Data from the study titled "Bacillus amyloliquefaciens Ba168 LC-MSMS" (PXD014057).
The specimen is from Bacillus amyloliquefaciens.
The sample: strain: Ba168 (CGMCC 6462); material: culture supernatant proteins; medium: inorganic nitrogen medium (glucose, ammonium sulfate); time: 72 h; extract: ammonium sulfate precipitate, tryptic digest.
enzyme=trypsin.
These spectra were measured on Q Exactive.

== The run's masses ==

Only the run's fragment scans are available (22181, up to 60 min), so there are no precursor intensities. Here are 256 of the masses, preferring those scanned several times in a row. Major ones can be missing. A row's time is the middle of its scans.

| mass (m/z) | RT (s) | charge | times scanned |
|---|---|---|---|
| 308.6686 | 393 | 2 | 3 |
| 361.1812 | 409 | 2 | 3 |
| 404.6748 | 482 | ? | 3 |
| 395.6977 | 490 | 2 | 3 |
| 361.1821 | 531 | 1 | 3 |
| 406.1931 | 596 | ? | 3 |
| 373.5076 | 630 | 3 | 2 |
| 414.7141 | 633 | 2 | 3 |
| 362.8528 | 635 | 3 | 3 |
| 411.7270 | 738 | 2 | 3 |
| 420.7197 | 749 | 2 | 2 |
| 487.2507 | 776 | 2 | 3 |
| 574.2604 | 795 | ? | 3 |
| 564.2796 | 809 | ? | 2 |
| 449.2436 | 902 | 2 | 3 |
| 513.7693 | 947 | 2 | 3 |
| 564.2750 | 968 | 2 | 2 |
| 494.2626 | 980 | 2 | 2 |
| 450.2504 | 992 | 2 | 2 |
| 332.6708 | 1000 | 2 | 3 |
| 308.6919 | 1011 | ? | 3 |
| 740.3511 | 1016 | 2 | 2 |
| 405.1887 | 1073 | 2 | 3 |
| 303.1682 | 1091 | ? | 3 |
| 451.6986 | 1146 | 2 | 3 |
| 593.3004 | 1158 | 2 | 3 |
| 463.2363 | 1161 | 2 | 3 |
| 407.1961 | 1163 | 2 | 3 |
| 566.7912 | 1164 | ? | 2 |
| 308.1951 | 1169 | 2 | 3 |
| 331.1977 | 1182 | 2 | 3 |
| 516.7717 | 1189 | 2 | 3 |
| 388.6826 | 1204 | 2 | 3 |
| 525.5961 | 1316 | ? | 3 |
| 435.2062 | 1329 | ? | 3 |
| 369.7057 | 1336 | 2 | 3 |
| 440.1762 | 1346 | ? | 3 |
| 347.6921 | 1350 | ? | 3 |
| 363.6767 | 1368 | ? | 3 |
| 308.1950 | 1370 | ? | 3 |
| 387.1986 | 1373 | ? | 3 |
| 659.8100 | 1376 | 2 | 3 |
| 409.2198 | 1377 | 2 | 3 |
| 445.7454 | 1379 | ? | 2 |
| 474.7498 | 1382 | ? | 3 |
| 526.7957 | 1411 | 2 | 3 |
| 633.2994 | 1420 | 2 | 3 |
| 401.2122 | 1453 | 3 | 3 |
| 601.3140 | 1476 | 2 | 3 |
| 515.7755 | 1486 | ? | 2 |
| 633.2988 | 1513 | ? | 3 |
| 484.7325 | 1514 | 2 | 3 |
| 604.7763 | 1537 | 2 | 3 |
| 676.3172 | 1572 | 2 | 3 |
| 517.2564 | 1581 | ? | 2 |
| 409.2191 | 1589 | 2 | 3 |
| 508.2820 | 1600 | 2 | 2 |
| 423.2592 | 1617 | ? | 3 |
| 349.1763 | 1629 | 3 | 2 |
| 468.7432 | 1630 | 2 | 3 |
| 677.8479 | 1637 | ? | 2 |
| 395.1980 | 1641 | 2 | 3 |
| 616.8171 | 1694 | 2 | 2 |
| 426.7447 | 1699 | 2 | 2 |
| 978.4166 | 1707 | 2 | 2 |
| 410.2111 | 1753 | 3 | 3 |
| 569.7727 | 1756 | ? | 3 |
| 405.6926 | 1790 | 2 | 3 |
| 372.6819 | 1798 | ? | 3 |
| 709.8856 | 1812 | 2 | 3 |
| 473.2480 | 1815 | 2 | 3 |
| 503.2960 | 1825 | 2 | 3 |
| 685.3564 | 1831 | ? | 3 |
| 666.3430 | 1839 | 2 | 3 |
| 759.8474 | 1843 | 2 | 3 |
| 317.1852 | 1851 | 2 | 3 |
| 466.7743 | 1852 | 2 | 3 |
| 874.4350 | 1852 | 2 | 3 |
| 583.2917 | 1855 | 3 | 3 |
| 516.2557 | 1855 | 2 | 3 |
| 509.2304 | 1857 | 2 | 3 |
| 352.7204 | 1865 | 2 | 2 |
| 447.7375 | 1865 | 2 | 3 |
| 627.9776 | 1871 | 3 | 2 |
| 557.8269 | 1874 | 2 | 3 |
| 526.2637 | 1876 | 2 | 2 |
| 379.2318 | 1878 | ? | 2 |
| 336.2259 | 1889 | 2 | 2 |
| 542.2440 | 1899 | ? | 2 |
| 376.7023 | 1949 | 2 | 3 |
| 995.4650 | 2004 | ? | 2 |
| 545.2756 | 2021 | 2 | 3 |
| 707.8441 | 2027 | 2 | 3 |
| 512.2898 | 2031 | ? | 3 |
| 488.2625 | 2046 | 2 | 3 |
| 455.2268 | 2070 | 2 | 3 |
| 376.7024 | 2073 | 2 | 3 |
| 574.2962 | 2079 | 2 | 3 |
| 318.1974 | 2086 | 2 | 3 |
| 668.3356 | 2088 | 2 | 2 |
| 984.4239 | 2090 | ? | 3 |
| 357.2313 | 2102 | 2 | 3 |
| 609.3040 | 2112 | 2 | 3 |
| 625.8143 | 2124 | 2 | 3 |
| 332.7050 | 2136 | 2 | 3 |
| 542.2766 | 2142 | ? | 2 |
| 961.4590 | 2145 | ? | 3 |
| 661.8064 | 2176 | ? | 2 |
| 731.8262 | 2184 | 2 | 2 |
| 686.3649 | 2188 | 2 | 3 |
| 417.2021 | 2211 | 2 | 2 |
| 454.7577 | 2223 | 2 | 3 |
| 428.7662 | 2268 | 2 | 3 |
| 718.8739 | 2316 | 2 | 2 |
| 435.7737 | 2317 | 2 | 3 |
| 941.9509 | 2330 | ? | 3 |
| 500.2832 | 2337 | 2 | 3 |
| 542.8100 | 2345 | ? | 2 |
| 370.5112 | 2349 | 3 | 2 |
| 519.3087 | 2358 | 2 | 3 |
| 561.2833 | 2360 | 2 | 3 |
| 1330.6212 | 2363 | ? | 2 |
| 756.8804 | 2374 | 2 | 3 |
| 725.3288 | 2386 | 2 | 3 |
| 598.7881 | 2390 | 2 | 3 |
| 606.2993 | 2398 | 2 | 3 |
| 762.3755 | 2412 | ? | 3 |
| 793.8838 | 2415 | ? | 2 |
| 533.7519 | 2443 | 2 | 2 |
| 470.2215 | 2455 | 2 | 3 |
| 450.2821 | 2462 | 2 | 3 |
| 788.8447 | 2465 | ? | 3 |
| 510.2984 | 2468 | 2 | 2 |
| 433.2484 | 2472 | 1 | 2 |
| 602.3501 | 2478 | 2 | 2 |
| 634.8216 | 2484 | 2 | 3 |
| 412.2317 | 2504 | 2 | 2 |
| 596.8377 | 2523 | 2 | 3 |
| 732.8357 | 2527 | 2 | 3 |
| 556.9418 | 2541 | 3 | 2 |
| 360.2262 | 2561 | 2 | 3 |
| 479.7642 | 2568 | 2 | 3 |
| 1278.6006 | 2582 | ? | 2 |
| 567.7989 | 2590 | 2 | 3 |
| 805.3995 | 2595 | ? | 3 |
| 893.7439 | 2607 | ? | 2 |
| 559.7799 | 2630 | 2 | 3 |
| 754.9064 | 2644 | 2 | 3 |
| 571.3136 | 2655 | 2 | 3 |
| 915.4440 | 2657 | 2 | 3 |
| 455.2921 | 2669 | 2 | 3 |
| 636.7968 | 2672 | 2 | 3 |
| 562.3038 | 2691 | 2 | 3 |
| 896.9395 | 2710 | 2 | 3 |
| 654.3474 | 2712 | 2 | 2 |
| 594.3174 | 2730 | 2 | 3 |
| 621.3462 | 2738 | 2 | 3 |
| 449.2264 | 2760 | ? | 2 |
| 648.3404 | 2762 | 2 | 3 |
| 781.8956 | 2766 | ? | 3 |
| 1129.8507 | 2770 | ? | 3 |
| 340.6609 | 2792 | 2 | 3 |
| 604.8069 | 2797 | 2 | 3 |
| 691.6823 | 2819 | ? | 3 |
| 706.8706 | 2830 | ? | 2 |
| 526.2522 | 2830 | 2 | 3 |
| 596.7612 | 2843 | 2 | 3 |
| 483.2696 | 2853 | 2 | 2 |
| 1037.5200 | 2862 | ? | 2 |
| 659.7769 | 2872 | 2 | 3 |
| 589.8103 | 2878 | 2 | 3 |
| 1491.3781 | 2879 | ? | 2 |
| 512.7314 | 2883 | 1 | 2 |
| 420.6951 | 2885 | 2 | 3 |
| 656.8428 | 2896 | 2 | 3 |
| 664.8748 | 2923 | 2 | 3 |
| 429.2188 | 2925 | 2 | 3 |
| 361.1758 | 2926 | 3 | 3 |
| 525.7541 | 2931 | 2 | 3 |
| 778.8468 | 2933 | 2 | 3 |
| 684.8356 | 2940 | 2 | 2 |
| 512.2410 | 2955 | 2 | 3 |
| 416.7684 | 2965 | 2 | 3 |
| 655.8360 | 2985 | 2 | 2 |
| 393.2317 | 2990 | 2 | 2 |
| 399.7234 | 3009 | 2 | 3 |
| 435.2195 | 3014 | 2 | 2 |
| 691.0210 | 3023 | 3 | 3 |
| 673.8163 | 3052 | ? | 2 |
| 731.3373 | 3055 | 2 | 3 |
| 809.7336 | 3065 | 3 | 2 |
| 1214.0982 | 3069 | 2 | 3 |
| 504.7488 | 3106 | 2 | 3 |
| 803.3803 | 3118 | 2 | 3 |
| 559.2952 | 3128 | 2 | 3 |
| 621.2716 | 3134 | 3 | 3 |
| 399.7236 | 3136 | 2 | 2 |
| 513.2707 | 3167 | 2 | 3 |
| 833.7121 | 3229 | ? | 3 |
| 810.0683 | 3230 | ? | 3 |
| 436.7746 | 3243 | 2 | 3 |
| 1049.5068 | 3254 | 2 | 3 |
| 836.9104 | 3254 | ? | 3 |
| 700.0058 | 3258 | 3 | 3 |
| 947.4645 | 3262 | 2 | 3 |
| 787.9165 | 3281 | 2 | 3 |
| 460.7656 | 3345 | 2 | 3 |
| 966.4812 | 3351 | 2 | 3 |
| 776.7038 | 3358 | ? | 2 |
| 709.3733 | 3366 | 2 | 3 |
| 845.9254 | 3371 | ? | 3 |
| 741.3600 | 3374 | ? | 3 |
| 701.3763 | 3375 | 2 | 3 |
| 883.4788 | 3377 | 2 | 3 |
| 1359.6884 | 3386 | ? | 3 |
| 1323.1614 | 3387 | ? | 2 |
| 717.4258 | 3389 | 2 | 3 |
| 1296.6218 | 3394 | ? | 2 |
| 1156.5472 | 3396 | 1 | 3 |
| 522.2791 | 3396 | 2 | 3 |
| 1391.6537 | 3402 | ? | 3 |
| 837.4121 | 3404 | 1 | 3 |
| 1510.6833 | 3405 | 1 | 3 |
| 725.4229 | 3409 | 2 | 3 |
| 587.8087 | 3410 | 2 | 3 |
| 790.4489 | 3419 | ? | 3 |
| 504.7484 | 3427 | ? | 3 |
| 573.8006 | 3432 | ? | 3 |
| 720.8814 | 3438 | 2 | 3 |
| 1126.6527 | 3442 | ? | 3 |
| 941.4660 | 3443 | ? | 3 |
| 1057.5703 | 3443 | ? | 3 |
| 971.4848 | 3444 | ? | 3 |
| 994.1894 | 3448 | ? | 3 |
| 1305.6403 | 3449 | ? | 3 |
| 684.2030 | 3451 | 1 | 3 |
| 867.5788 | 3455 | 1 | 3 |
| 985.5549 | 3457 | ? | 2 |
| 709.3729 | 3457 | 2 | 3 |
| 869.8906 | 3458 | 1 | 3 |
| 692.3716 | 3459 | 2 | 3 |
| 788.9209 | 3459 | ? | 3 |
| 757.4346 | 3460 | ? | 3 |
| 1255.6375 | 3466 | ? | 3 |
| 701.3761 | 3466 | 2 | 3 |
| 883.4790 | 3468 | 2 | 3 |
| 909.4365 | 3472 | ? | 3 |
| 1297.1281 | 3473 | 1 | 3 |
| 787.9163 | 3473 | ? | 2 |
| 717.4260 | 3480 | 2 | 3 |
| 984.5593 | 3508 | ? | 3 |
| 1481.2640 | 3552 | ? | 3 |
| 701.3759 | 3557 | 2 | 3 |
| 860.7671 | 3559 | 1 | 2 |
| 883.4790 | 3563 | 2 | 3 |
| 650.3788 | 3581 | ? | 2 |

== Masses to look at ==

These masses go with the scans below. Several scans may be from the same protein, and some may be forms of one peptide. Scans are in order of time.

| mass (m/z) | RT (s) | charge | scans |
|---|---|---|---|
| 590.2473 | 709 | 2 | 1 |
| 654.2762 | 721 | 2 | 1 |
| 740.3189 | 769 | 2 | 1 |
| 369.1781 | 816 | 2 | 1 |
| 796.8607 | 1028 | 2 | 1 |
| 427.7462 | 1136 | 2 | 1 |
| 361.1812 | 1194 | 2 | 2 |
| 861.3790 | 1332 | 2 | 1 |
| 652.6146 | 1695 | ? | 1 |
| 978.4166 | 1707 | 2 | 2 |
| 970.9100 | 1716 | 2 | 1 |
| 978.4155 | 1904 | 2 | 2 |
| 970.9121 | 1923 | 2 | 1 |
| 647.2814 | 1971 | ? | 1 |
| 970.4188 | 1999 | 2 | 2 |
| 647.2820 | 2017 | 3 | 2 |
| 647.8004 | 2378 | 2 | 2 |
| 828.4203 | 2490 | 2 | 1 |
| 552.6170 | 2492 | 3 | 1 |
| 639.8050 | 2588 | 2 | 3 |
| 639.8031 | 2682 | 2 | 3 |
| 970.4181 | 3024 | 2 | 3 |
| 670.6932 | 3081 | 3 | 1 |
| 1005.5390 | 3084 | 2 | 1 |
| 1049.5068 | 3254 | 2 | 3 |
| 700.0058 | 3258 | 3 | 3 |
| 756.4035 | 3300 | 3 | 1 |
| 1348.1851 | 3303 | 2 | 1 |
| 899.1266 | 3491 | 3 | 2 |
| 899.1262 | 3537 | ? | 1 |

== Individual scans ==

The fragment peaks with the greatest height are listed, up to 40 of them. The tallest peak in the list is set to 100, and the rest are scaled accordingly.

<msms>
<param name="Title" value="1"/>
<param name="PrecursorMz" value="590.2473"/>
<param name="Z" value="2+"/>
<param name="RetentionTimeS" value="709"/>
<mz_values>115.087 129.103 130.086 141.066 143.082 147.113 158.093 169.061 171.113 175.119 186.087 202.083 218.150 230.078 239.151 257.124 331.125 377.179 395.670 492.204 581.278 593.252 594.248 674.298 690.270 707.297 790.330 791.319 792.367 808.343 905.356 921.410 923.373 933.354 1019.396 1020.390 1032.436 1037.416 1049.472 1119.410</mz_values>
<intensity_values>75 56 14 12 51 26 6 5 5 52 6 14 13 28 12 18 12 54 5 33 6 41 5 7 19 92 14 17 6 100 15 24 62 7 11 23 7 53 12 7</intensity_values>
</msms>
Best hit: AANDTNTDSDR
Estimated confidence: 99%
Next best: n/a
Interpreted peaks:
115.087: a2
143.082: b2
158.093: y1-NH3
175.119: y1
186.087: int AN
202.083: int ND-CO
230.078: int ND
257.124: b3
331.125: int NDT
377.179: y3
395.670: y7-H2O++
492.204: y4
593.252: y5
690.270: y6-NH3
707.297: y6
790.330: y7-H2O
791.319: y7-NH3
808.343: y7
905.356: y8-H2O
923.373: y8
1019.396: y9-H2O
1020.390: y9-NH3
1037.416: y9

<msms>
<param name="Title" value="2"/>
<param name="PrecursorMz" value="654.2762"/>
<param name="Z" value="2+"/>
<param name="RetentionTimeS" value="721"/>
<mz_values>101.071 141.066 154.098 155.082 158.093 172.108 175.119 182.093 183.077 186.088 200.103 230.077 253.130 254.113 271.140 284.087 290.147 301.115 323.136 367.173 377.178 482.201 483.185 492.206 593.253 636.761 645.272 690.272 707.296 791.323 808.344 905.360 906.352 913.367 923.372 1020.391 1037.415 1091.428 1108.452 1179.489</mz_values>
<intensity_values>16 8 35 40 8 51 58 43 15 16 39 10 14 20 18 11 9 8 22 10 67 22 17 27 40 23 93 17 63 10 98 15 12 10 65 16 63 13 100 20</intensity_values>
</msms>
Against scan 1, this peptide measures about 128.06 Da heavier. Recurring here: scan 1's y1, y3, y4, y5, y6, y7, y8 and y9. Shifted by that mass: that scan's b2 to 271.140 (b3 here).
Best hit: QAANDTNTDSDR
Estimated confidence: 99%
Next best: n/a
Interpreted peaks:
101.071: a1
158.093: y1-NH3
172.108: a2
175.119: y1
182.093: b2-H2O
183.077: b2-NH3
186.088: int AN
200.103: b2
230.077: int ND
253.130: b3-H2O
254.113: b3-NH3
271.140: b3
290.147: y2
301.115: int AND
367.173: b4-H2O
377.178: y3
482.201: b5-H2O
483.185: b5-NH3
492.206: y4
593.253: y5
645.272: p-H2O++
690.272: y6-NH3
707.296: y6
791.323: y7-NH3
808.344: y7
905.360: y8-H2O
906.352: y8-NH3
913.367: b9-H2O
923.372: y8
1020.391: y9-NH3
1037.415: y9
1091.428: y10-NH3
1108.452: y10
1179.489: y11

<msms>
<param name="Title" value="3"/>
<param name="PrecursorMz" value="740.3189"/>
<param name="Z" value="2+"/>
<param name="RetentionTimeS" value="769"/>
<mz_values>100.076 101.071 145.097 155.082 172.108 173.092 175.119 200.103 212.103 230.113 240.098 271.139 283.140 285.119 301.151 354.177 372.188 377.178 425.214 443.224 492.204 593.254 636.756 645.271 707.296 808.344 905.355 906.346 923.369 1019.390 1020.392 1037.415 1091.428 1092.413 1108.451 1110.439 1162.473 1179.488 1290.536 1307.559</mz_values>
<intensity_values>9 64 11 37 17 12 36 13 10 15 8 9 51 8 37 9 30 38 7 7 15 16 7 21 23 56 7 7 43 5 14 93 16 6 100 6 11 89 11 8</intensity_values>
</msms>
Relative to scan 2, this peptide measures about 172.09 Da heavier. Shared peaks include that scan's y4, y5, y6, y7, y8, y9, y10 and y11. Moved by the same mass: that scan's b2 to 372.188 (b4 here), b3 to 443.224 (b5 here).
Best hit: ATQAANDTNTDSDR
Estimated confidence: 99%
Next best: n/a
Interpreted peaks:
101.071: imm Q
145.097: a2
155.082: b2-H2O
172.108: int QA-CO
173.092: b2
175.119: y1
200.103: int QA
212.103: int TQ-H2O
230.113: int TQ
271.139: int QAA
283.140: b3-H2O
301.151: b3
354.177: b4-H2O
372.188: b4
377.178: y3
425.214: b5-H2O
443.224: b5
492.204: y4
593.254: y5
645.271: y12-H2O++
707.296: y6
808.344: y7
905.355: y8-H2O
906.346: y8-NH3
923.369: y8
1020.392: y9-NH3
1037.415: y9
1091.428: y10-NH3
1108.451: y10
1179.488: y11
1307.559: y12

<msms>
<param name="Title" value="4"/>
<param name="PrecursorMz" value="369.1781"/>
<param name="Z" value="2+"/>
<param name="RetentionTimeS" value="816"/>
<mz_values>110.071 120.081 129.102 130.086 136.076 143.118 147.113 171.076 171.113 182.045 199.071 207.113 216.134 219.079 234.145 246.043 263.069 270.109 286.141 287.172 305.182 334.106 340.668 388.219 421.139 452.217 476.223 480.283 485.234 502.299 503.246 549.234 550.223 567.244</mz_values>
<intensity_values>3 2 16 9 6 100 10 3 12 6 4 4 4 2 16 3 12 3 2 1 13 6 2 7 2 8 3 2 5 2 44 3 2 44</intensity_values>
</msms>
Best hit: GLDM(ox)ASK
Estimated confidence: 99%
Next best: n/a
Interpreted peaks:
129.102: y1-H2O
130.086: y1-NH3
143.118: a2
147.113: y1
171.113: b2
216.134: y2-H2O
219.079: int M(ox)A
234.145: y2
263.069: int DM(ox)
286.141: b3
287.172: y3-H2O
305.182: y3
334.106: int DM(ox)A
340.668: y6++
388.219: y4-CH4SO
421.139: int DM(ox)AS
452.217: y4
503.246: y5-CH4SO
549.234: y5-H2O
550.223: y5-NH3
567.244: y5

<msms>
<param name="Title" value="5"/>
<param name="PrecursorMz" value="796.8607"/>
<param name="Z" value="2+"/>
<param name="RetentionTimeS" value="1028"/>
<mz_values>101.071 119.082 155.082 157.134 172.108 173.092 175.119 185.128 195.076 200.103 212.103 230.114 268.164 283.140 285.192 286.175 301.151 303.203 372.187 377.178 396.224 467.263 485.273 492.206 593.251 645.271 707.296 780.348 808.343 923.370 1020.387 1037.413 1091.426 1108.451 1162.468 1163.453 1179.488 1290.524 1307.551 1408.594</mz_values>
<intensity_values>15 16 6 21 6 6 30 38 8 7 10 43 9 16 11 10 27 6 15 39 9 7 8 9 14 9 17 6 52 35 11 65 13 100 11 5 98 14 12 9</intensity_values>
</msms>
Compared with scan 3, this peptide measures about 113.08 Da heavier. Recurring here: that scan's y5, y6, y7, y8, y9, y10, y11 and y12. Shifted by that mass: that scan's b2 to 286.175 (b3 here), b4 to 485.273 (b5 here).
Best hit: LATQAANDTNTDSDR
Estimated confidence: 99%
Next best: n/a
Interpreted peaks:
101.071: imm Q
155.082: int AT-H2O
157.134: a2
172.108: int QA-CO
173.092: int AT
175.119: y1
185.128: b2
200.103: int QA
212.103: int TQ-H2O
230.114: int TQ
268.164: b3-H2O
283.140: int ATQ-H2O
286.175: b3
301.151: int ATQ
372.187: int ATQA
377.178: y3
396.224: b4-H2O
467.263: b5-H2O
485.273: b5
492.206: y4
593.251: y5
645.271: y12-H2O++
707.296: y6
808.343: y7
923.370: y8
1020.387: y9-NH3
1037.413: y9
1091.426: y10-NH3
1108.451: y10
1162.468: y11-NH3
1179.488: y11
1290.524: y12-NH3
1307.551: y12
1408.594: y13

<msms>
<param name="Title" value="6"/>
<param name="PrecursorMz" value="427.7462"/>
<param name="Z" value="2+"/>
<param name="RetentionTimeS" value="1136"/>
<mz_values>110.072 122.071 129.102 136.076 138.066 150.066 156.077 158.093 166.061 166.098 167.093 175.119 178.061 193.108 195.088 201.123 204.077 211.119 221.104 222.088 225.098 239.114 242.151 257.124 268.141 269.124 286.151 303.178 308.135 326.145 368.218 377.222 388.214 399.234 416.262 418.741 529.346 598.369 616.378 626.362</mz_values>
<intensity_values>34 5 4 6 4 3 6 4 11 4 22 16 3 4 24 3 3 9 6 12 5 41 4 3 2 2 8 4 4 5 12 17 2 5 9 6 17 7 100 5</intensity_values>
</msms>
Best hit: THSILQR
Estimated confidence: 99%
Next best: n/a
Interpreted peaks:
110.072: imm H
158.093: y1-NH3
175.119: y1
201.123: int SI
211.119: a2
221.104: b2-H2O
225.098: int HS
239.114: b2
242.151: int LQ
286.151: y2-NH3
303.178: y2
308.135: b3-H2O
326.145: b3
368.218: y6-H2O++
377.222: y6++
399.234: y3-NH3
416.262: y3
418.741: p-H2O++
529.346: y4
598.369: y5-H2O
616.378: y5

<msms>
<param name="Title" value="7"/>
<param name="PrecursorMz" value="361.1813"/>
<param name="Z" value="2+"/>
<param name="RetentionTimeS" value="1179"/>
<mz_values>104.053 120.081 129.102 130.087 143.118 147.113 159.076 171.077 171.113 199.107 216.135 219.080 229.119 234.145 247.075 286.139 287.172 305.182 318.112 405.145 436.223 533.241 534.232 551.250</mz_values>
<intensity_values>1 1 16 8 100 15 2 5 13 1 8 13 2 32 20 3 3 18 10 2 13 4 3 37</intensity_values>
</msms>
Compared with scan 4, the neutral mass is about 15.99 Da lighter. The peaks in common include scan 4's b2, b3, y1, y2 and y3. Moved by the same mass: that scan's y4 to 436.223, y5 to 551.250.
Best hit: GLDMASK
Estimated confidence: 99%
Next best: n/a
Interpreted peaks:
104.053: imm M
129.102: y1-H2O
130.087: y1-NH3
143.118: a2
147.113: y1
159.076: int AS
171.113: b2
216.135: y2-H2O
219.080: int DM-CO
229.119: int LD
234.145: y2
247.075: int DM
286.139: b3
287.172: y3-H2O
305.182: y3
318.112: int DMA
405.145: int DMAS
436.223: y4
533.241: y5-H2O
551.250: y5

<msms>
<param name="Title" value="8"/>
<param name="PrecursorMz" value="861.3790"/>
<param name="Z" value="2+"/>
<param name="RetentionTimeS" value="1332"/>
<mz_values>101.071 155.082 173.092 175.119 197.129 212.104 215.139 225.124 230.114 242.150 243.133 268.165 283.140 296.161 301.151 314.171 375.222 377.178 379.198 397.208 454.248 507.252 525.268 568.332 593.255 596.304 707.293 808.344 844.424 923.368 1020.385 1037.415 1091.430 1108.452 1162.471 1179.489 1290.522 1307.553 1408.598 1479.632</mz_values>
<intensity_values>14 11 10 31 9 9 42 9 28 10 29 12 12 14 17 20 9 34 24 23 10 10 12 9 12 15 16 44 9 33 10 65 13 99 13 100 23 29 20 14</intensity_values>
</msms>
Relative to scan 5, this peptide measures about 129.04 Da heavier. Shared peaks include that scan's y6, y7, y8, y9, y10, y11, y12 and y13. Shifted by that mass: scan 5's b2 to 314.171 (b3 here).
Best hit: ELATQAANDTNTDSDR
Estimated confidence: 99%
Next best: n/a
Interpreted peaks:
101.071: imm Q
155.082: int AT-H2O
173.092: int AT
175.119: y1
212.104: int TQ-H2O
215.139: a2
225.124: b2-H2O
230.114: int TQ
243.133: b2
283.140: int ATQ-H2O
296.161: b3-H2O
301.151: int ATQ
314.171: b3
377.178: y3
397.208: b4-H2O
525.268: b5-H2O
593.255: y5
596.304: b6-H2O
707.293: y6
808.344: y7
923.368: y8
1020.385: y9-NH3
1037.415: y9
1091.430: y10-NH3
1108.452: y10
1162.471: y11-NH3
1179.489: y11
1290.522: y12-NH3
1307.553: y12
1408.598: y13
1479.632: y14

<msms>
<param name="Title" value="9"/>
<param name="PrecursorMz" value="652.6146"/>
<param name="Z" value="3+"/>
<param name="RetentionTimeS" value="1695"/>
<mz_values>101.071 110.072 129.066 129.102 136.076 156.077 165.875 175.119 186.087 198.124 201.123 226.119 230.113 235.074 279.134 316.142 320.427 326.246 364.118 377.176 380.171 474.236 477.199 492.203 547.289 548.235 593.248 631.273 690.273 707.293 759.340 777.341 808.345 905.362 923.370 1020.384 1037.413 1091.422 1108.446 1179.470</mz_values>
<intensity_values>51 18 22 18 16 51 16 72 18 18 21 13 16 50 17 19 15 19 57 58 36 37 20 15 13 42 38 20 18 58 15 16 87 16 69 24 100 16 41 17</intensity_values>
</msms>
Relative to scan 8, the neutral mass is about 234.08 Da heavier. Recurring here: scan 8's y3, y5, y6, y7, y8, y9, y10 and y11. Moved by the same mass: that scan's b2 to 477.199 (b4 here).
Best hit: M(ox)SELATQAANDTNTDSDR
Estimated confidence: 99%
Next best: n/a
Interpreted peaks:
101.071: imm Q
175.119: y1
186.087: int AN
230.113: int TQ
235.074: b2
364.118: b3
377.176: y3
477.199: b4
492.203: y4
548.235: b5
593.248: y5
631.273: b6-H2O
690.273: y6-NH3
707.293: y6
759.340: b7-H2O
777.341: b7
808.345: y7
905.362: y8-H2O
923.370: y8
1020.384: y9-NH3
1037.413: y9
1091.422: y10-NH3
1108.446: y10
1179.470: y11

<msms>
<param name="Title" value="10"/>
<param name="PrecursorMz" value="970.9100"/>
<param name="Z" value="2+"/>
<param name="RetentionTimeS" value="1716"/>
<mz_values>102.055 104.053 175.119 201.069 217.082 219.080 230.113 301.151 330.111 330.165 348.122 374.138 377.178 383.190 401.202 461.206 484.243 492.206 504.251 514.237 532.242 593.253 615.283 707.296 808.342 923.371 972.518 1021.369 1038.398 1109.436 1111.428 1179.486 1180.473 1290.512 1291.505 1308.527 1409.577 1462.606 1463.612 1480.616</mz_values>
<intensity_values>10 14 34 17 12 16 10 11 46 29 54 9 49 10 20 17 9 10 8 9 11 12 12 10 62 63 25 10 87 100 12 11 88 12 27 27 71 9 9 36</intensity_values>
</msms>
Relative to scan 9, the neutral mass is about 15.02 Da lighter. The peaks in common include that scan's y1, y3, y4, y5, y6, y7 and y8.
Best hit: MSELATQAAN(deam)DTNTDSDR
Estimated confidence: 99%
Next best: n/a
Interpreted peaks:
102.055: imm E
104.053: imm M
175.119: y1
201.069: b2-H2O
217.082: int SE
219.080: b2
230.113: int TQ
301.151: int ATQ
330.111: b3-H2O
330.165: int SEL
348.122: b3
377.178: y3
401.202: int SELA
461.206: b4
492.206: y4
504.251: a5
514.237: b5-H2O
532.242: b5
593.253: y5
615.283: b6-H2O
707.296: y6
808.342: y7
923.371: y8
1021.369: y9-NH3
1038.398: y9
1109.436: y10
1180.473: y11
1290.512: y12-H2O
1291.505: y12-NH3
1308.527: y12
1409.577: y13
1462.606: y14-H2O
1463.612: y14-H2O iso1
1480.616: y14

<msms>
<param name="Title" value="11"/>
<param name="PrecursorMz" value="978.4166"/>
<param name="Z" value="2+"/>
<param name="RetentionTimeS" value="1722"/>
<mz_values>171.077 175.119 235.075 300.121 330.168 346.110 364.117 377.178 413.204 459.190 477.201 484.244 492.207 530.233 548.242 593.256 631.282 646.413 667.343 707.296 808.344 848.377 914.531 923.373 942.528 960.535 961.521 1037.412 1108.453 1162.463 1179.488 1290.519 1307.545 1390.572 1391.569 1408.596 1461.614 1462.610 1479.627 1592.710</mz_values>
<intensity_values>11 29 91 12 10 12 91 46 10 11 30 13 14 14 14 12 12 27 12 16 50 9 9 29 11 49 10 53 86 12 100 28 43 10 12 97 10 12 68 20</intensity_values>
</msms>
Same neutral mass as scan 9, in a different charge state and at about the same time. Shared peaks include that scan's y4, y5, y6, y7, y8, y9, y10 and y11.
Best hit: M(ox)SELATQAANDTNTDSDR
Estimated confidence: 99%
Next best: n/a
Interpreted peaks:
171.077: b2-CH4SO
175.119: y1
235.075: b2
300.121: b3-CH4SO
330.168: int SEL
346.110: b3-H2O
364.117: b3
377.178: y3
413.204: b4-CH4SO
459.190: b4-H2O
477.201: b4
484.244: b5-CH4SO
492.207: y4
530.233: b5-H2O
548.242: b5
593.256: y5
631.282: b6-H2O
707.296: y6
808.344: y7
848.377: b8
923.373: y8
1037.412: y9
1108.453: y10
1162.463: y11-NH3
1179.488: y11
1290.519: y12-NH3
1307.545: y12
1390.572: y13-H2O
1391.569: y13-NH3
1408.596: y13
1461.614: y14-H2O
1462.610: y14-NH3
1479.627: y14
1592.710: y15

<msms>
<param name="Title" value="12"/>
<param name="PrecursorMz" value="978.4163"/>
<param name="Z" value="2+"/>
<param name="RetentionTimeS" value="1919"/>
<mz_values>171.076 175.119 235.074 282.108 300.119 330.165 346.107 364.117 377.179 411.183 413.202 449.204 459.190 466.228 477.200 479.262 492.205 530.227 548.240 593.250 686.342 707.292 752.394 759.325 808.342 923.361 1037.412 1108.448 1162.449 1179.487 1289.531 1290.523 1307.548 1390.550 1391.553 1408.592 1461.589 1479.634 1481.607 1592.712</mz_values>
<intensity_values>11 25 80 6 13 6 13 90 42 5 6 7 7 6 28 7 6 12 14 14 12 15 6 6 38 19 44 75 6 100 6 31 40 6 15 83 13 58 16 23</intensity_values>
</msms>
Same precursor as scan 11, but 3 min later. Recurring here: that scan's y8, y9, y10, y11, y12, y13, y14 and y15.
Best hit: M(ox)SELATQAANDTNTDSDR
Estimated confidence: 99%
Next best: n/a
Interpreted peaks:
171.076: b2-CH4SO
175.119: y1
235.074: b2
300.119: b3-CH4SO
330.165: int SEL
346.107: b3-H2O
364.117: b3
377.179: y3
413.202: b4-CH4SO
449.204: a4
459.190: b4-H2O
477.200: b4
492.205: y4
530.227: b5-H2O
548.240: b5
593.250: y5
707.292: y6
808.342: y7
923.361: y8
1037.412: y9
1108.448: y10
1162.449: y11-NH3
1179.487: y11
1289.531: y12-H2O
1290.523: y12-NH3
1307.548: y12
1391.553: y13-NH3
1408.592: y13
1479.634: y14
1592.712: y15

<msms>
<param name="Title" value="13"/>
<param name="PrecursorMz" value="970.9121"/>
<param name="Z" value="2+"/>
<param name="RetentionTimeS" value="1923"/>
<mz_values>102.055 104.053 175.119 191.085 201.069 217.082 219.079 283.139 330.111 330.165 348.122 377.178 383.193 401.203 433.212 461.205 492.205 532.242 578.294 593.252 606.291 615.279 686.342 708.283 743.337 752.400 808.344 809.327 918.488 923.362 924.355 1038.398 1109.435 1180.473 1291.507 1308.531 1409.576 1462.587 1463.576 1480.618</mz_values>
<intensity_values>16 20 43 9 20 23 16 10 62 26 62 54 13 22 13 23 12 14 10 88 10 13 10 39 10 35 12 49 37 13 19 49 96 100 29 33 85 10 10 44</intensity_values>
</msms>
Same precursor as scan 10, but 3 min later. A modification may sit on another residue here, which would move the fragments between the two sites. Shared peaks include that scan's y4, y5, y9, y10, y11, y12, y13 and y14.
Best hit: MSELATQAANDTN(deam)TDSDR
Estimated confidence: 98%
Next best: n/a
Interpreted peaks:
102.055: imm E
104.053: imm M
175.119: y1
191.085: a2
201.069: b2-H2O
217.082: int SE
219.079: b2
330.111: b3-H2O
330.165: int SEL
348.122: b3
377.178: y3
401.203: int SELA
433.212: a4
461.205: b4
492.205: y4
532.242: b5
593.252: y5
615.279: b6-H2O
708.283: y6
743.337: b7-H2O
809.327: y7
924.355: y8
1038.398: y9
1109.435: y10
1180.473: y11
1291.507: y12-NH3
1308.531: y12
1409.576: y13
1463.576: y14-NH3
1480.618: y14

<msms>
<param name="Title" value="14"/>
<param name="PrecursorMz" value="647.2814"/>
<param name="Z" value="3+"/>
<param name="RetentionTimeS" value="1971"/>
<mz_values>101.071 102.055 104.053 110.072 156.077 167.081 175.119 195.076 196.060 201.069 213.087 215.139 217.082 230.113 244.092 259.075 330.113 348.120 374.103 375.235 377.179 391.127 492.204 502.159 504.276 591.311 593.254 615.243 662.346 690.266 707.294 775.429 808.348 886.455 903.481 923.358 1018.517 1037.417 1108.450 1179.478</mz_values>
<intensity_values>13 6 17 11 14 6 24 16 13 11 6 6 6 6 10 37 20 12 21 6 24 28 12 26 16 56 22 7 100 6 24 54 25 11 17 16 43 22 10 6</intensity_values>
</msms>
Compared with scan 10, the neutral mass is about 0.98 Da lighter. The peaks in common include scan 10's b3, y1, y3, y4, y5, y6, y7 and y8. Moved by the same mass: that scan's y9 to 1037.417, y10 to 1108.450, y11 to 1179.478.
Best hit: MSELATQAANDTNTDSDR
Estimated confidence: 99%
Next best: n/a
Interpreted peaks:
101.071: imm Q
102.055: imm E
104.053: imm M
175.119: y1
201.069: b2-H2O
330.113: b3-H2O
348.120: b3
377.179: y3
492.204: y4
593.254: y5
690.266: y6-NH3
707.294: y6
808.348: y7
923.358: y8
1037.417: y9
1108.450: y10
1179.478: y11
Looks chimeric with: EM(ox)DQLASEVTR (2+), giving y3 375.235, y4 504.276, y5 591.311, y6 662.346, y7 775.429, y9 1018.517

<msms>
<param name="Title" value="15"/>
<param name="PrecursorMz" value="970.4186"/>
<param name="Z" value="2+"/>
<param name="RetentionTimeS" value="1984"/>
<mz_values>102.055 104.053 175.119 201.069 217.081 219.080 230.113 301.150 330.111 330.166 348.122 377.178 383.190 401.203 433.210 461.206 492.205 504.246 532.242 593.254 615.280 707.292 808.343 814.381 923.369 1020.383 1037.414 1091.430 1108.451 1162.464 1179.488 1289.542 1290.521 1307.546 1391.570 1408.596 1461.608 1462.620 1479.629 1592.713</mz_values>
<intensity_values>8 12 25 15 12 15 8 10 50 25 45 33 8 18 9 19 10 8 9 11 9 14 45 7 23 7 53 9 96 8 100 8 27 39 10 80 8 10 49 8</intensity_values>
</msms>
The same neutral mass as scan 14, in a different charge state and at about the same time. Shared peaks include that scan's y4, y5, y6, y7, y8, y9, y10 and y11.
Best hit: MSELATQAANDTNTDSDR
Estimated confidence: 99%
Next best: n/a
Interpreted peaks:
102.055: imm E
104.053: imm M
175.119: y1
201.069: b2-H2O
217.081: int SE
219.080: b2
230.113: int TQ
301.150: int ATQ
330.111: b3-H2O
330.166: int SEL
348.122: b3
377.178: y3
401.203: int SELA
433.210: a4
461.206: b4
492.205: y4
504.246: a5
532.242: b5
593.254: y5
615.280: b6-H2O
707.292: y6
808.343: y7
814.381: b8-H2O
923.369: y8
1020.383: y9-NH3
1037.414: y9
1091.430: y10-NH3
1108.451: y10
1162.464: y11-NH3
1179.488: y11
1289.542: y12-H2O
1290.521: y12-NH3
1307.546: y12
1391.570: y13-NH3
1408.596: y13
1461.608: y14-H2O
1462.620: y14-H2O iso1
1479.629: y14
1592.713: y15

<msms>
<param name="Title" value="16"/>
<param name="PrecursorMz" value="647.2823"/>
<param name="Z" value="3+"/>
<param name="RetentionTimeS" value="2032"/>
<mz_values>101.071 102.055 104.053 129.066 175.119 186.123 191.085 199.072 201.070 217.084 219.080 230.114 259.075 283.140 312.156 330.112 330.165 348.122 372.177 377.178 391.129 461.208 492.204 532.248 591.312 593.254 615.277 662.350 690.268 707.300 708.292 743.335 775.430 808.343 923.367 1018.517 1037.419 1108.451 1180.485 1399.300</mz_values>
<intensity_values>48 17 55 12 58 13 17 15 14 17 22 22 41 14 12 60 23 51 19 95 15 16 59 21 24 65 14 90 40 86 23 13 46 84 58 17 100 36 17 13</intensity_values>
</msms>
Same neutral mass as scan 15, in a different charge state. Recurring here: that scan's y3, y4, y5, y6, y7, y8, y9 and y10.
Best hit: MSELATQAANDTNTDSDR
Estimated confidence: 99%
Next best: n/a
Interpreted peaks:
101.071: imm Q
102.055: imm E
104.053: imm M
175.119: y1
191.085: a2
199.072: int SE-H2O
201.070: b2-H2O
217.084: int SE
219.080: b2
230.114: int TQ
312.156: int SEL-H2O
330.112: b3-H2O
330.165: int SEL
348.122: b3
377.178: y3
461.208: b4
492.204: y4
532.248: b5
593.254: y5
615.277: b6-H2O
690.268: y6-NH3
707.300: y6
743.335: b7-H2O
808.343: y7
923.367: y8
1037.419: y9
1108.451: y10

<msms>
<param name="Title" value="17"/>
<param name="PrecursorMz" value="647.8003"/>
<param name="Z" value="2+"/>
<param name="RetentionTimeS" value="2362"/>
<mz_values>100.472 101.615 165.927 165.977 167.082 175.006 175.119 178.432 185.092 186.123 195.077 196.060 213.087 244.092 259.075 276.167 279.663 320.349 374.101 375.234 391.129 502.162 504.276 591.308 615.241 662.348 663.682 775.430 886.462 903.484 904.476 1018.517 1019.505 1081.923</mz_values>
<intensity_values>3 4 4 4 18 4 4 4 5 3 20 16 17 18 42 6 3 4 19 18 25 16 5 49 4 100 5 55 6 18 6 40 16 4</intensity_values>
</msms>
Best hit: EM(ox)DQLASEVTR
Estimated confidence: 99%
Next best: n/a
Interpreted peaks:
175.119: y1
213.087: b2-CH4SO
244.092: int DQ
259.075: b2-H2O
276.167: y2
374.101: b3-H2O
375.234: y3
391.129: int M(ox)DQ
502.162: b4-H2O
504.276: y4
591.308: y5
615.241: b5-H2O
662.348: y6
775.430: y7
886.462: y8-NH3
903.484: y8
1018.517: y9

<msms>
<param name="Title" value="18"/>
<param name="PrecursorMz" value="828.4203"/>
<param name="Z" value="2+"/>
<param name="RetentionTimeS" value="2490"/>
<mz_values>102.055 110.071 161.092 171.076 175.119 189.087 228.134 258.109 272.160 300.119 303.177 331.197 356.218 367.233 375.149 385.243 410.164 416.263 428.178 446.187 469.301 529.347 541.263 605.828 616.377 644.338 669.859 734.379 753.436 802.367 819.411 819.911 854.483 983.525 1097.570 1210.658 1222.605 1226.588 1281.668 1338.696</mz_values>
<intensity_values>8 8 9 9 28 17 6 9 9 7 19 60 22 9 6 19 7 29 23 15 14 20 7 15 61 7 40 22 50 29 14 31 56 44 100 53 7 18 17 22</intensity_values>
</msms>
Relative to scan 6, this peptide measures about 801.35 Da heavier. Recurring here: scan 6's y1, y2, y3, y4 and y5.
Best hit: TSEGALNETHSILQR
Estimated confidence: 99%
Next best: n/a
Interpreted peaks:
102.055: imm E
110.071: imm H
161.092: a2
171.076: b2-H2O
175.119: y1
189.087: b2
228.134: int LN
258.109: int EGA
300.119: b3-H2O
303.177: y2
375.149: b4
416.263: y3
428.178: b5-H2O
446.187: b5
529.347: y4
541.263: b6-H2O
605.828: y10++
616.377: y5
669.859: y12++
734.379: y13++
753.436: y6
819.411: p-H2O++
819.911: p-NH3++
854.483: y7
983.525: y8
1097.570: y9
1210.658: y10

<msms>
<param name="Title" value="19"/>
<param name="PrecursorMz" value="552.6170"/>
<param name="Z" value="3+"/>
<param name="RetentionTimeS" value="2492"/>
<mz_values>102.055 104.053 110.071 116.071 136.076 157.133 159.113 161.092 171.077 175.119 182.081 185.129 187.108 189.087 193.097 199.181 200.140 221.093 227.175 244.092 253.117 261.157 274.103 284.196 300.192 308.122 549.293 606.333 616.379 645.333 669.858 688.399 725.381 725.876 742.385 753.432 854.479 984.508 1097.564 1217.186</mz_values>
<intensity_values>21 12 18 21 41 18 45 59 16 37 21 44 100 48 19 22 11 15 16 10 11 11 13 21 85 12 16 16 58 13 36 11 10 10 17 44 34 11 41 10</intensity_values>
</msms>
Same neutral mass as scan 18, at another charge and at about the same time. Recurring here: that scan's b2, y1, y5, y6, y7, y9 and y12++.
Best hit: TSEGALNETHSILQR
Estimated confidence: 99%
Next best: n/a
Interpreted peaks:
102.055: imm E
110.071: imm H
161.092: a2
171.077: b2-H2O
175.119: y1
189.087: b2
274.103: int SEG
549.293: y9++
616.379: y5
669.858: y12++
725.381: y13-H2O++
725.876: y13-NH3++
753.432: y6
854.479: y7
1097.564: y9

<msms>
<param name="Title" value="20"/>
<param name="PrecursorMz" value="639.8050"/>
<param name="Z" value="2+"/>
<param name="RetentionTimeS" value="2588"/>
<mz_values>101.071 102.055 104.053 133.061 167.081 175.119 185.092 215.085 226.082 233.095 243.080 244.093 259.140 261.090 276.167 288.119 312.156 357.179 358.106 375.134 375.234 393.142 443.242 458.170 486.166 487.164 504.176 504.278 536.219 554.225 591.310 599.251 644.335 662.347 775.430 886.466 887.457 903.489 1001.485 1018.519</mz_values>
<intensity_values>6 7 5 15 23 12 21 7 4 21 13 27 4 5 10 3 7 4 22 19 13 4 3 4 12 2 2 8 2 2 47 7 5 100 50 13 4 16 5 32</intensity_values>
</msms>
Compared with scan 17, this peptide measures about 15.99 Da lighter. Shared peaks include that scan's y2, y3, y4, y5, y6, y7, y8 and y9.
Best hit: EMDQLASEVTR
Estimated confidence: 99%
Next best: n/a
Interpreted peaks:
101.071: imm Q
102.055: a1
104.053: imm M
175.119: y1
233.095: a2
243.080: b2-H2O
244.093: int DQ
259.140: y2-NH3
261.090: b2
276.167: y2
288.119: int ASE
357.179: int DQL
358.106: b3-H2O
375.134: int MDQ
375.234: y3
443.242: y8-H2O++
486.166: b4-H2O
504.176: b4
504.278: y4
591.310: y5
599.251: b5-H2O
644.335: y6-H2O
662.347: y6
775.430: y7
886.466: y8-NH3
903.489: y8
1001.485: y9-NH3
1018.519: y9

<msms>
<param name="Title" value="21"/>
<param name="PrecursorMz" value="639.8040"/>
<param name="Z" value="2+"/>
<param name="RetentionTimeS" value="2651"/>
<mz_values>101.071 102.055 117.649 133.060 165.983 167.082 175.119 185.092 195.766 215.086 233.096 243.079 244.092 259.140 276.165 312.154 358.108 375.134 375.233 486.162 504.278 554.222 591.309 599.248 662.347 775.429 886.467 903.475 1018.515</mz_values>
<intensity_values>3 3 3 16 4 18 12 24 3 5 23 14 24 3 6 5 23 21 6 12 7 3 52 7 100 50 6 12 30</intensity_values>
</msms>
Same precursor as scan 20. Recurring here: that scan's y1, y2, y3, y4, y5, y6, y7 and y9.
Best hit: EMDQLASEVTR
Estimated confidence: 99%
Next best: n/a
Interpreted peaks:
101.071: imm Q
102.055: a1
175.119: y1
233.096: a2
243.079: b2-H2O
244.092: int DQ
259.140: y2-NH3
276.165: y2
358.108: b3-H2O
375.134: int MDQ
375.233: y3
486.162: b4-H2O
504.278: y4
591.309: y5
599.248: b5-H2O
662.347: y6
775.429: y7
886.467: y8-NH3
1018.515: y9

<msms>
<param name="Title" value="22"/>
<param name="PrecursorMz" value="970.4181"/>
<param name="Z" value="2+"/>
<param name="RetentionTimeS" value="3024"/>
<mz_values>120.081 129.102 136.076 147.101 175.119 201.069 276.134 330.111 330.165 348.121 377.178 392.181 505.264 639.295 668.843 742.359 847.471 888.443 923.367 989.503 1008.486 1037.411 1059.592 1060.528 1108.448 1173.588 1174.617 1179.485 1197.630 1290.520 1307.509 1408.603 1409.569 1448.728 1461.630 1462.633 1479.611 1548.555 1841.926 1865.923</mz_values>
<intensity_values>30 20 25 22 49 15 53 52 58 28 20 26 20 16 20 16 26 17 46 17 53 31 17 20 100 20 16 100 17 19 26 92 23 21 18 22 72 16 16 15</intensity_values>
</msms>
The same neutral mass as scan 14, in a different charge state, but 18 min later. The peaks in common include that scan's b3, y1, y3, y8, y9, y10 and y11.
Best hit: MSELATQAANDTNTDSDR
Estimated confidence: 99%
Next best: n/a
Interpreted peaks:
175.119: y1
201.069: b2-H2O
330.111: b3-H2O
330.165: int SEL
348.121: b3
377.178: y3
923.367: y8
1037.411: y9
1108.448: y10
1179.485: y11
1290.520: y12-NH3
1408.603: y13
1461.630: y14-H2O
1462.633: y14-H2O iso1
1479.611: y14

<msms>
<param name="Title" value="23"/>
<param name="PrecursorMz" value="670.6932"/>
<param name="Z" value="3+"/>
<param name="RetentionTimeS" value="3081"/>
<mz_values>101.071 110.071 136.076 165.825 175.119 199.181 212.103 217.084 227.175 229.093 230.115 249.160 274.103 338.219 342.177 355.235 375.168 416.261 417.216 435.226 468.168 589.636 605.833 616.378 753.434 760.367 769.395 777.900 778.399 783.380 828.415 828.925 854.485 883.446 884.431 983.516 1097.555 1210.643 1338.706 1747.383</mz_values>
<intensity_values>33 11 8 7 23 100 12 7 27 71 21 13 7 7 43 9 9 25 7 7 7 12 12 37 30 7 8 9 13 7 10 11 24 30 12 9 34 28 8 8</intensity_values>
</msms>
Relative to scan 19, the neutral mass is about 354.23 Da heavier. Recurring here: scan 19's y1, y5, y6, y7 and y9.
Best hit: LIQTSEGALNETHSILQR
Estimated confidence: 99%
Next best: n/a
Interpreted peaks:
101.071: imm Q
110.071: imm H
175.119: y1
199.181: a2
212.103: int QT-H2O
227.175: b2
230.115: int QT
274.103: int SEG
355.235: b3
416.261: y3
605.833: y10++
616.378: y5
753.434: y6
769.395: y14-NH3++
777.900: y14++
778.399: y14++ iso1
783.380: b8-NH3
828.415: y15++
854.485: y7
883.446: y16-H2O++
983.516: y8
1097.555: y9
1210.643: y10
1338.706: y12

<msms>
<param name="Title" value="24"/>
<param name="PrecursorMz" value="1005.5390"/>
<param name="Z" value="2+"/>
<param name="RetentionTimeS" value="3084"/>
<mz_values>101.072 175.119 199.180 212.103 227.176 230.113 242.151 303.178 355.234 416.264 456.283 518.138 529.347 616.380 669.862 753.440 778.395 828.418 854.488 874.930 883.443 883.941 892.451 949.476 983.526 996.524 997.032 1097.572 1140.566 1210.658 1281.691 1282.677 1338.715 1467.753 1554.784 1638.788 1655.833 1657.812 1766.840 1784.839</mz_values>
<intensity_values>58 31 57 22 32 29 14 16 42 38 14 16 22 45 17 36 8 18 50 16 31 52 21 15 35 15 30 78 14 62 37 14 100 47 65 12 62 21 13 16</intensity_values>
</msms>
Same neutral mass as scan 23, at another charge and at about the same time. Recurring here: that scan's y5, y6, y7, y8, y9, y10, y12 and y15++.
Best hit: LIQTSEGALNETHSILQR
Estimated confidence: 99%
Next best: n/a
Interpreted peaks:
101.072: imm Q
175.119: y1
199.180: a2
212.103: int QT-H2O
227.176: b2
230.113: int QT
242.151: int IQ
303.178: y2
355.234: b3
416.264: y3
456.283: b4
529.347: y4
616.380: y5
669.862: y12++
753.440: y6
828.418: y15++
854.488: y7
883.443: y16-H2O++
883.941: y16-NH3++
892.451: y16++
983.526: y8
996.524: p-H2O++
997.032: p-NH3++
1097.572: y9
1210.658: y10
1281.691: y11
1338.715: y12
1467.753: y13
1554.784: y14
1655.833: y15

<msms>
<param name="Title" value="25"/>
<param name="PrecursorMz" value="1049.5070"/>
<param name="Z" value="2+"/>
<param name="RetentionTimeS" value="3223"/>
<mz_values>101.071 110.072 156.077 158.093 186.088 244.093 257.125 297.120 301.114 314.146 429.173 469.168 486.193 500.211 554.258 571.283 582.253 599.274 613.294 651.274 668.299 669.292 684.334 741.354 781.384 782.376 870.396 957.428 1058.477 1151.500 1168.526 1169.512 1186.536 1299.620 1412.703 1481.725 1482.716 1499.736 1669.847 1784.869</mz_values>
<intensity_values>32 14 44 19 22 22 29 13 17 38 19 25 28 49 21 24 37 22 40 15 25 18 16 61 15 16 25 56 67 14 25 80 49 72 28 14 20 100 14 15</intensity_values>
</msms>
Best hit: NAQDGISLIQTSEGALNETH
Estimated confidence: 99%
Next best: n/a
Interpreted peaks:
101.071: imm Q
110.072: imm H
156.077: y1
158.093: a2
186.088: b2
244.093: int QD
257.125: y2
297.120: b3-NH3
301.114: int QDG
314.146: b3
429.173: b4
469.168: b5-NH3
486.193: b5
500.211: y4
571.283: a6
582.253: b6-NH3
599.274: b6
613.294: y5
668.299: b7-H2O
684.334: y6
741.354: y7
781.384: b8-H2O
782.376: b8-NH3
870.396: y8
957.428: y9
1058.477: y10
1168.526: y11-H2O
1169.512: y11-NH3
1186.536: y11
1299.620: y12
1412.703: y13
1481.725: y14-H2O
1482.716: y14-NH3
1499.736: y14
1669.847: y16
1784.869: y17

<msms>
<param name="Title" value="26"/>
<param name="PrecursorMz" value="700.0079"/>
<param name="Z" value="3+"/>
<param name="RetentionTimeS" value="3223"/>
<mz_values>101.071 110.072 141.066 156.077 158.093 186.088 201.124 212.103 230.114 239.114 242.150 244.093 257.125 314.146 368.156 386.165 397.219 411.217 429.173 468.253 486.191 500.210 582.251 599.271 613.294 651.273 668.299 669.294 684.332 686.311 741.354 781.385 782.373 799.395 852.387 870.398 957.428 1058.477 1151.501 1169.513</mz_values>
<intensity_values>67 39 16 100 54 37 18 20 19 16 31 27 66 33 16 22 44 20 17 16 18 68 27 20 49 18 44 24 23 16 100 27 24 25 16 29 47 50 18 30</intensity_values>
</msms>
The same neutral mass as scan 25, at another charge and at about the same time. Shared peaks include that scan's y2, y4, y5, y6, y7, y8, y9 and y10.
Best hit: NAQDGISLIQTSEGALNETH
Estimated confidence: 99%
Next best: n/a
Interpreted peaks:
101.071: imm Q
110.072: imm H
156.077: y1
158.093: a2
186.088: b2
201.124: int IS
212.103: int QT-H2O
230.114: int QT
239.114: y2-H2O
242.150: int IQ
244.093: int QD
257.125: y2
314.146: b3
368.156: y3-H2O
386.165: y3
429.173: b4
486.191: b5
500.210: y4
582.251: b6-NH3
613.294: y5
668.299: b7-H2O
684.332: y6
686.311: b7
741.354: y7
781.385: b8-H2O
782.373: b8-NH3
799.395: b8
852.387: y8-H2O
870.398: y8
957.428: y9
1058.477: y10
1169.513: y11-NH3

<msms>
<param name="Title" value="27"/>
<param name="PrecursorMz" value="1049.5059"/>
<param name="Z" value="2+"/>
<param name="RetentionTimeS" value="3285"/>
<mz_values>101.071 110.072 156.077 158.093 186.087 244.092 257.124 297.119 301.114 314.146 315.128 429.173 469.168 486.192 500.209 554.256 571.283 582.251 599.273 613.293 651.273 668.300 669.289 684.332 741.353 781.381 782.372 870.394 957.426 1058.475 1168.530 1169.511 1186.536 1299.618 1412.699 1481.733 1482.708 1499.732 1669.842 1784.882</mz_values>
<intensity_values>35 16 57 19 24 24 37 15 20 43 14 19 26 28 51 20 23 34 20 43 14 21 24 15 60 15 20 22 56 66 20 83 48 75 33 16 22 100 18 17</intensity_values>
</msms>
Same precursor as scan 25. The peaks in common include that scan's y8, y9, y10, y11, y12, y13, y14 and y16.
Best hit: NAQDGISLIQTSEGALNETH
Estimated confidence: 99%
Next best: n/a
Interpreted peaks:
101.071: imm Q
110.072: imm H
156.077: y1
158.093: a2
186.087: b2
244.092: int QD
257.124: y2
297.119: b3-NH3
301.114: int QDG
314.146: b3
315.128: int AQD
429.173: b4
469.168: b5-NH3
486.192: b5
500.209: y4
571.283: a6
582.251: b6-NH3
599.273: b6
613.293: y5
668.300: b7-H2O
669.289: b7-NH3
684.332: y6
741.353: y7
781.381: b8-H2O
782.372: b8-NH3
870.394: y8
957.426: y9
1058.475: y10
1168.530: y11-H2O
1169.511: y11-NH3
1186.536: y11
1299.618: y12
1412.699: y13
1481.733: y14-H2O
1482.708: y14-NH3
1499.732: y14
1669.842: y16

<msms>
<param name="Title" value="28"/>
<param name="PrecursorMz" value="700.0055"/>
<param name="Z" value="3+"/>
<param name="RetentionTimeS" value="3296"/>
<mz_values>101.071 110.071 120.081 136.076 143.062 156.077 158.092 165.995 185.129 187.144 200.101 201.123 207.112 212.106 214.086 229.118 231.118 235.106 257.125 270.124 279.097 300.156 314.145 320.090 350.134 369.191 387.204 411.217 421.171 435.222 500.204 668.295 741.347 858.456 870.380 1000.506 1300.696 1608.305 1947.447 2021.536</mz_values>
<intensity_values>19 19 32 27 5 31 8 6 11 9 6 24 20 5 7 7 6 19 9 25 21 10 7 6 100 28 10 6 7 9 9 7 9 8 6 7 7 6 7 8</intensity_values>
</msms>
Same neutral mass as scan 27, at another charge and at about the same time. Shared peaks include that scan's b3, y1, y2, y4, y7 and y8.
Best hit: NAQDGISLIQTSEGALNETH
Estimated confidence: 90%
Next best: n/a
Interpreted peaks:
101.071: imm Q
110.071: imm H
156.077: y1
158.092: a2
257.125: y2
314.145: b3
500.204: y4
668.295: b7-H2O
741.347: y7
870.380: y8

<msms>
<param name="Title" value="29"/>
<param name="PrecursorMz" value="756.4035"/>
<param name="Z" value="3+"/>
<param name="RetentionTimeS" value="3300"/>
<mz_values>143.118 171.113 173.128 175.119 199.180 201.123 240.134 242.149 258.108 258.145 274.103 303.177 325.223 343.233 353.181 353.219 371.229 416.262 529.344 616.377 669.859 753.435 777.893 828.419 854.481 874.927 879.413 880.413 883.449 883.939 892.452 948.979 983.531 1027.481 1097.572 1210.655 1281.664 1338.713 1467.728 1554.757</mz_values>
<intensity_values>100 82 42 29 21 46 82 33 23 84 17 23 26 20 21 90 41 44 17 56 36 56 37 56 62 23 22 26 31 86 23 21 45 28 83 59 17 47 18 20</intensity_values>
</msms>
Compared with scan 24, this peptide measures about 257.13 Da heavier. The peaks in common include scan 24's y7, y8, y9, y10, y12, y12++, y15++ and y16++.
Best hit: GISLIQTSEGALNETHSILQR
Estimated confidence: 99%
Next best: n/a
Interpreted peaks:
143.118: a2
171.113: b2
173.128: int IS-CO
175.119: y1
201.123: int IS
240.134: b3-H2O
242.149: int IQ
258.108: int EGA
258.145: b3
274.103: int SEG
303.177: y2
343.233: a4
353.219: b4-H2O
371.229: b4
416.262: y3
529.344: y4
616.377: y5
669.859: y12++
753.435: y6
777.893: y14++
828.419: y15++
854.481: y7
883.449: y16-H2O++
883.939: y16-NH3++
892.452: y16++
983.531: y8
1097.572: y9
1210.655: y10
1338.713: y12

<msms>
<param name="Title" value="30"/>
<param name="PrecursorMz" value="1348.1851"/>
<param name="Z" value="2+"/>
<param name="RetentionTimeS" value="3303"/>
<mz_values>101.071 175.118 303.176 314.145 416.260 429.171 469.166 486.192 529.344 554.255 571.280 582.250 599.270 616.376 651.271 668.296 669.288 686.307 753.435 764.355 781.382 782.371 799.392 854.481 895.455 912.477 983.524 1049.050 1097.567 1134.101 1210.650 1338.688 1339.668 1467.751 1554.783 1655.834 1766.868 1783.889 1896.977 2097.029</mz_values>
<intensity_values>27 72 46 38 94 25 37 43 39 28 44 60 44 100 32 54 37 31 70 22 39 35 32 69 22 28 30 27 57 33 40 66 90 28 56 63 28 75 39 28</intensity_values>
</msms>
Against scan 29, this peptide measures about 428.17 Da heavier. The peaks in common include scan 29's y3, y4, y5, y6, y7, y8, y9 and y10. Shifted by that mass: that scan's b3 to 686.307 (b7 here), b4 to 799.392 (b8 here).
Best hit: NAQDGISLIQTSEGALNETHSILQR
Estimated confidence: 99%
Next best: n/a
Interpreted peaks:
101.071: imm Q
175.118: y1
303.176: y2
314.145: b3
416.260: y3
429.171: b4
469.166: b5-NH3
486.192: b5
529.344: y4
582.250: b6-NH3
616.376: y5
668.296: b7-H2O
669.288: b7-NH3
686.307: b7
753.435: y6
781.382: b8-H2O
782.371: b8-NH3
799.392: b8
854.481: y7
895.455: b9-NH3
912.477: b9
983.524: y8
1049.050: y19++
1097.567: y9
1134.101: y21++
1210.650: y10
1339.668: p-NH3++
1467.751: y13
1554.783: y14
1655.834: y15
1766.868: y16-NH3
1783.889: y16
1896.977: y17

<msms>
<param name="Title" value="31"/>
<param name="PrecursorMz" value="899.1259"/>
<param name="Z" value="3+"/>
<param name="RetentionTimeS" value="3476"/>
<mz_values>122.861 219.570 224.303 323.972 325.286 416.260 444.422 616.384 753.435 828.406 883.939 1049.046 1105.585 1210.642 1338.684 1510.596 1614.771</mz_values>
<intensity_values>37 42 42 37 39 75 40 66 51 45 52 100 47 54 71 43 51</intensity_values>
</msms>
Same neutral mass as scan 30, in a different charge state, but 3 min later. Recurring here: that scan's y3, y5, y6, y10 and y19++.
Best hit: NAQDGISLIQTSEGALNETHSILQR
Estimated confidence: 90%
Next best: n/a
Interpreted peaks:
416.260: y3
616.384: y5
753.435: y6
828.406: y15++
883.939: y16-NH3++
1049.046: y19++
1105.585: y20++
1210.642: y10

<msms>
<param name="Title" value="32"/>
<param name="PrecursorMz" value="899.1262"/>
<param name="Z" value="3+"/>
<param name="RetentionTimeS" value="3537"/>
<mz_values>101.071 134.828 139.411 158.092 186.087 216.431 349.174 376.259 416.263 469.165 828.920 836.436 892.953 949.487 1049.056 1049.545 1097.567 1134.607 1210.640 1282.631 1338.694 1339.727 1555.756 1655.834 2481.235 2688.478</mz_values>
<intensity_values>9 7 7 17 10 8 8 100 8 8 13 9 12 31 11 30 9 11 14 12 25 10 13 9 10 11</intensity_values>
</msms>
Same precursor as scan 31. The peaks in common include that scan's y3, y10 and y19++.
Best hit: NAQDGISLIQTSEGALNETHSILQR
Estimated confidence: 90%
Next best: n/a
Interpreted peaks:
101.071: imm Q
158.092: a2
186.087: b2
416.263: y3
469.165: b5-NH3
1049.056: y19++
1097.567: y9
1210.640: y10
1282.631: y24-NH3++
1338.694: y12
1655.834: y15

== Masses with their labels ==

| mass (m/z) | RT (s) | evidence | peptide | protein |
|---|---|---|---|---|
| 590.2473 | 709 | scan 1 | AANDTNTDSDR | Flagellin (A0AAP7N7L8) |
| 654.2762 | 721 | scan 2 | QAANDTNTDSDR | Flagellin (A0AAP7N7L8) |
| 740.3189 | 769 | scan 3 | ATQAANDTNTDSDR | Flagellin (A0AAP7N7L8) |
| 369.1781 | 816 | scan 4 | GLDM(ox)ASK | Flagellin (A0AAP7N7L8) |
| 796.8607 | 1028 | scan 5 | LATQAANDTNTDSDR | Flagellin (A0AAP7N7L8) |
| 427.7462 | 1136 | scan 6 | THSILQR | Flagellin (A0AAP7N7L8) |
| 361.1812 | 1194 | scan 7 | GLDMASK | Flagellin (A0AAP7N7L8) |
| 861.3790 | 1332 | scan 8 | ELATQAANDTNTDSDR | Flagellin (A0AAP7N7L8) |
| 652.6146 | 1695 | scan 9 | M(ox)SELATQAANDTNTDSDR | Flagellin (A0AAP7N7L8) |
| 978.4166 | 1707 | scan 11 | M(ox)SELATQAANDTNTDSDR | Flagellin (A0AAP7N7L8) |
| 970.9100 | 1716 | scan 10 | MSELATQAAN(deam)DTNTDSDR | Flagellin (A0AAP7N7L8) |
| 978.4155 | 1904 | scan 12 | M(ox)SELATQAANDTNTDSDR | Flagellin (A0AAP7N7L8) |
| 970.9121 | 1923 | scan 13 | MSELATQAANDTN(deam)TDSDR | Flagellin (A0AAP7N7L8) |
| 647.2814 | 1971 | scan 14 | MSELATQAANDTNTDSDR | Flagellin (A0AAP7N7L8) |
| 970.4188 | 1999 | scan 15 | MSELATQAANDTNTDSDR | Flagellin (A0AAP7N7L8) |
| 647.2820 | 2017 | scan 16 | MSELATQAANDTNTDSDR | Flagellin (A0AAP7N7L8) |
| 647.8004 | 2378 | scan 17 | EM(ox)DQLASEVTR | Flagellin (A0AAP7N7L8) |
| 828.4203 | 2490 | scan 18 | TSEGALNETHSILQR | Flagellin (A0AAP7N7L8) |
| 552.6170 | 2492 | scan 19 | TSEGALNETHSILQR | Flagellin (A0AAP7N7L8) |
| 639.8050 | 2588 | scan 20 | EMDQLASEVTR | Flagellin (A0AAP7N7L8) |
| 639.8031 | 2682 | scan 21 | EMDQLASEVTR | Flagellin (A0AAP7N7L8) |
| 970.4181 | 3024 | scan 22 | MSELATQAANDTNTDSDR | Flagellin (A0AAP7N7L8) |
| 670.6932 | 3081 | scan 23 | LIQTSEGALNETHSILQR | Flagellin (A0AAP7N7L8) |
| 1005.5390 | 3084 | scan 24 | LIQTSEGALNETHSILQR | Flagellin (A0AAP7N7L8) |
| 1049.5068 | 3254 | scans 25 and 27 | NAQDGISLIQTSEGALNETH | Flagellin (A0AAP7N7L8) |
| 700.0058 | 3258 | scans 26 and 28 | NAQDGISLIQTSEGALNETH | Flagellin (A0AAP7N7L8) |
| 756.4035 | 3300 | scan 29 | GISLIQTSEGALNETHSILQR | Flagellin (A0AAP7N7L8) |
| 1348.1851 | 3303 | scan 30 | NAQDGISLIQTSEGALNETHSILQR | Flagellin (A0AAP7N7L8) |
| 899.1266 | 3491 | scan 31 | NAQDGISLIQTSEGALNETHSILQR | Flagellin (A0AAP7N7L8) |
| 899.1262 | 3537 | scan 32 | NAQDGISLIQTSEGALNETHSILQR | Flagellin (A0AAP7N7L8) |

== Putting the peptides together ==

- Scans 1, 2, 3, 4, 5, 6, 7, 8, 9, 10, 11, 12, 13, 14, 15, 16, 17, 18, 19, 20, 21, 22, 23, 24, 25, 26, 27, 28, 29, 30, 31 and 32: 14 peptides of Flagellin (BKP66_08155, A0AAP7N7L8). These scans cover residues 58-107 and 113-123 of its 329 residues.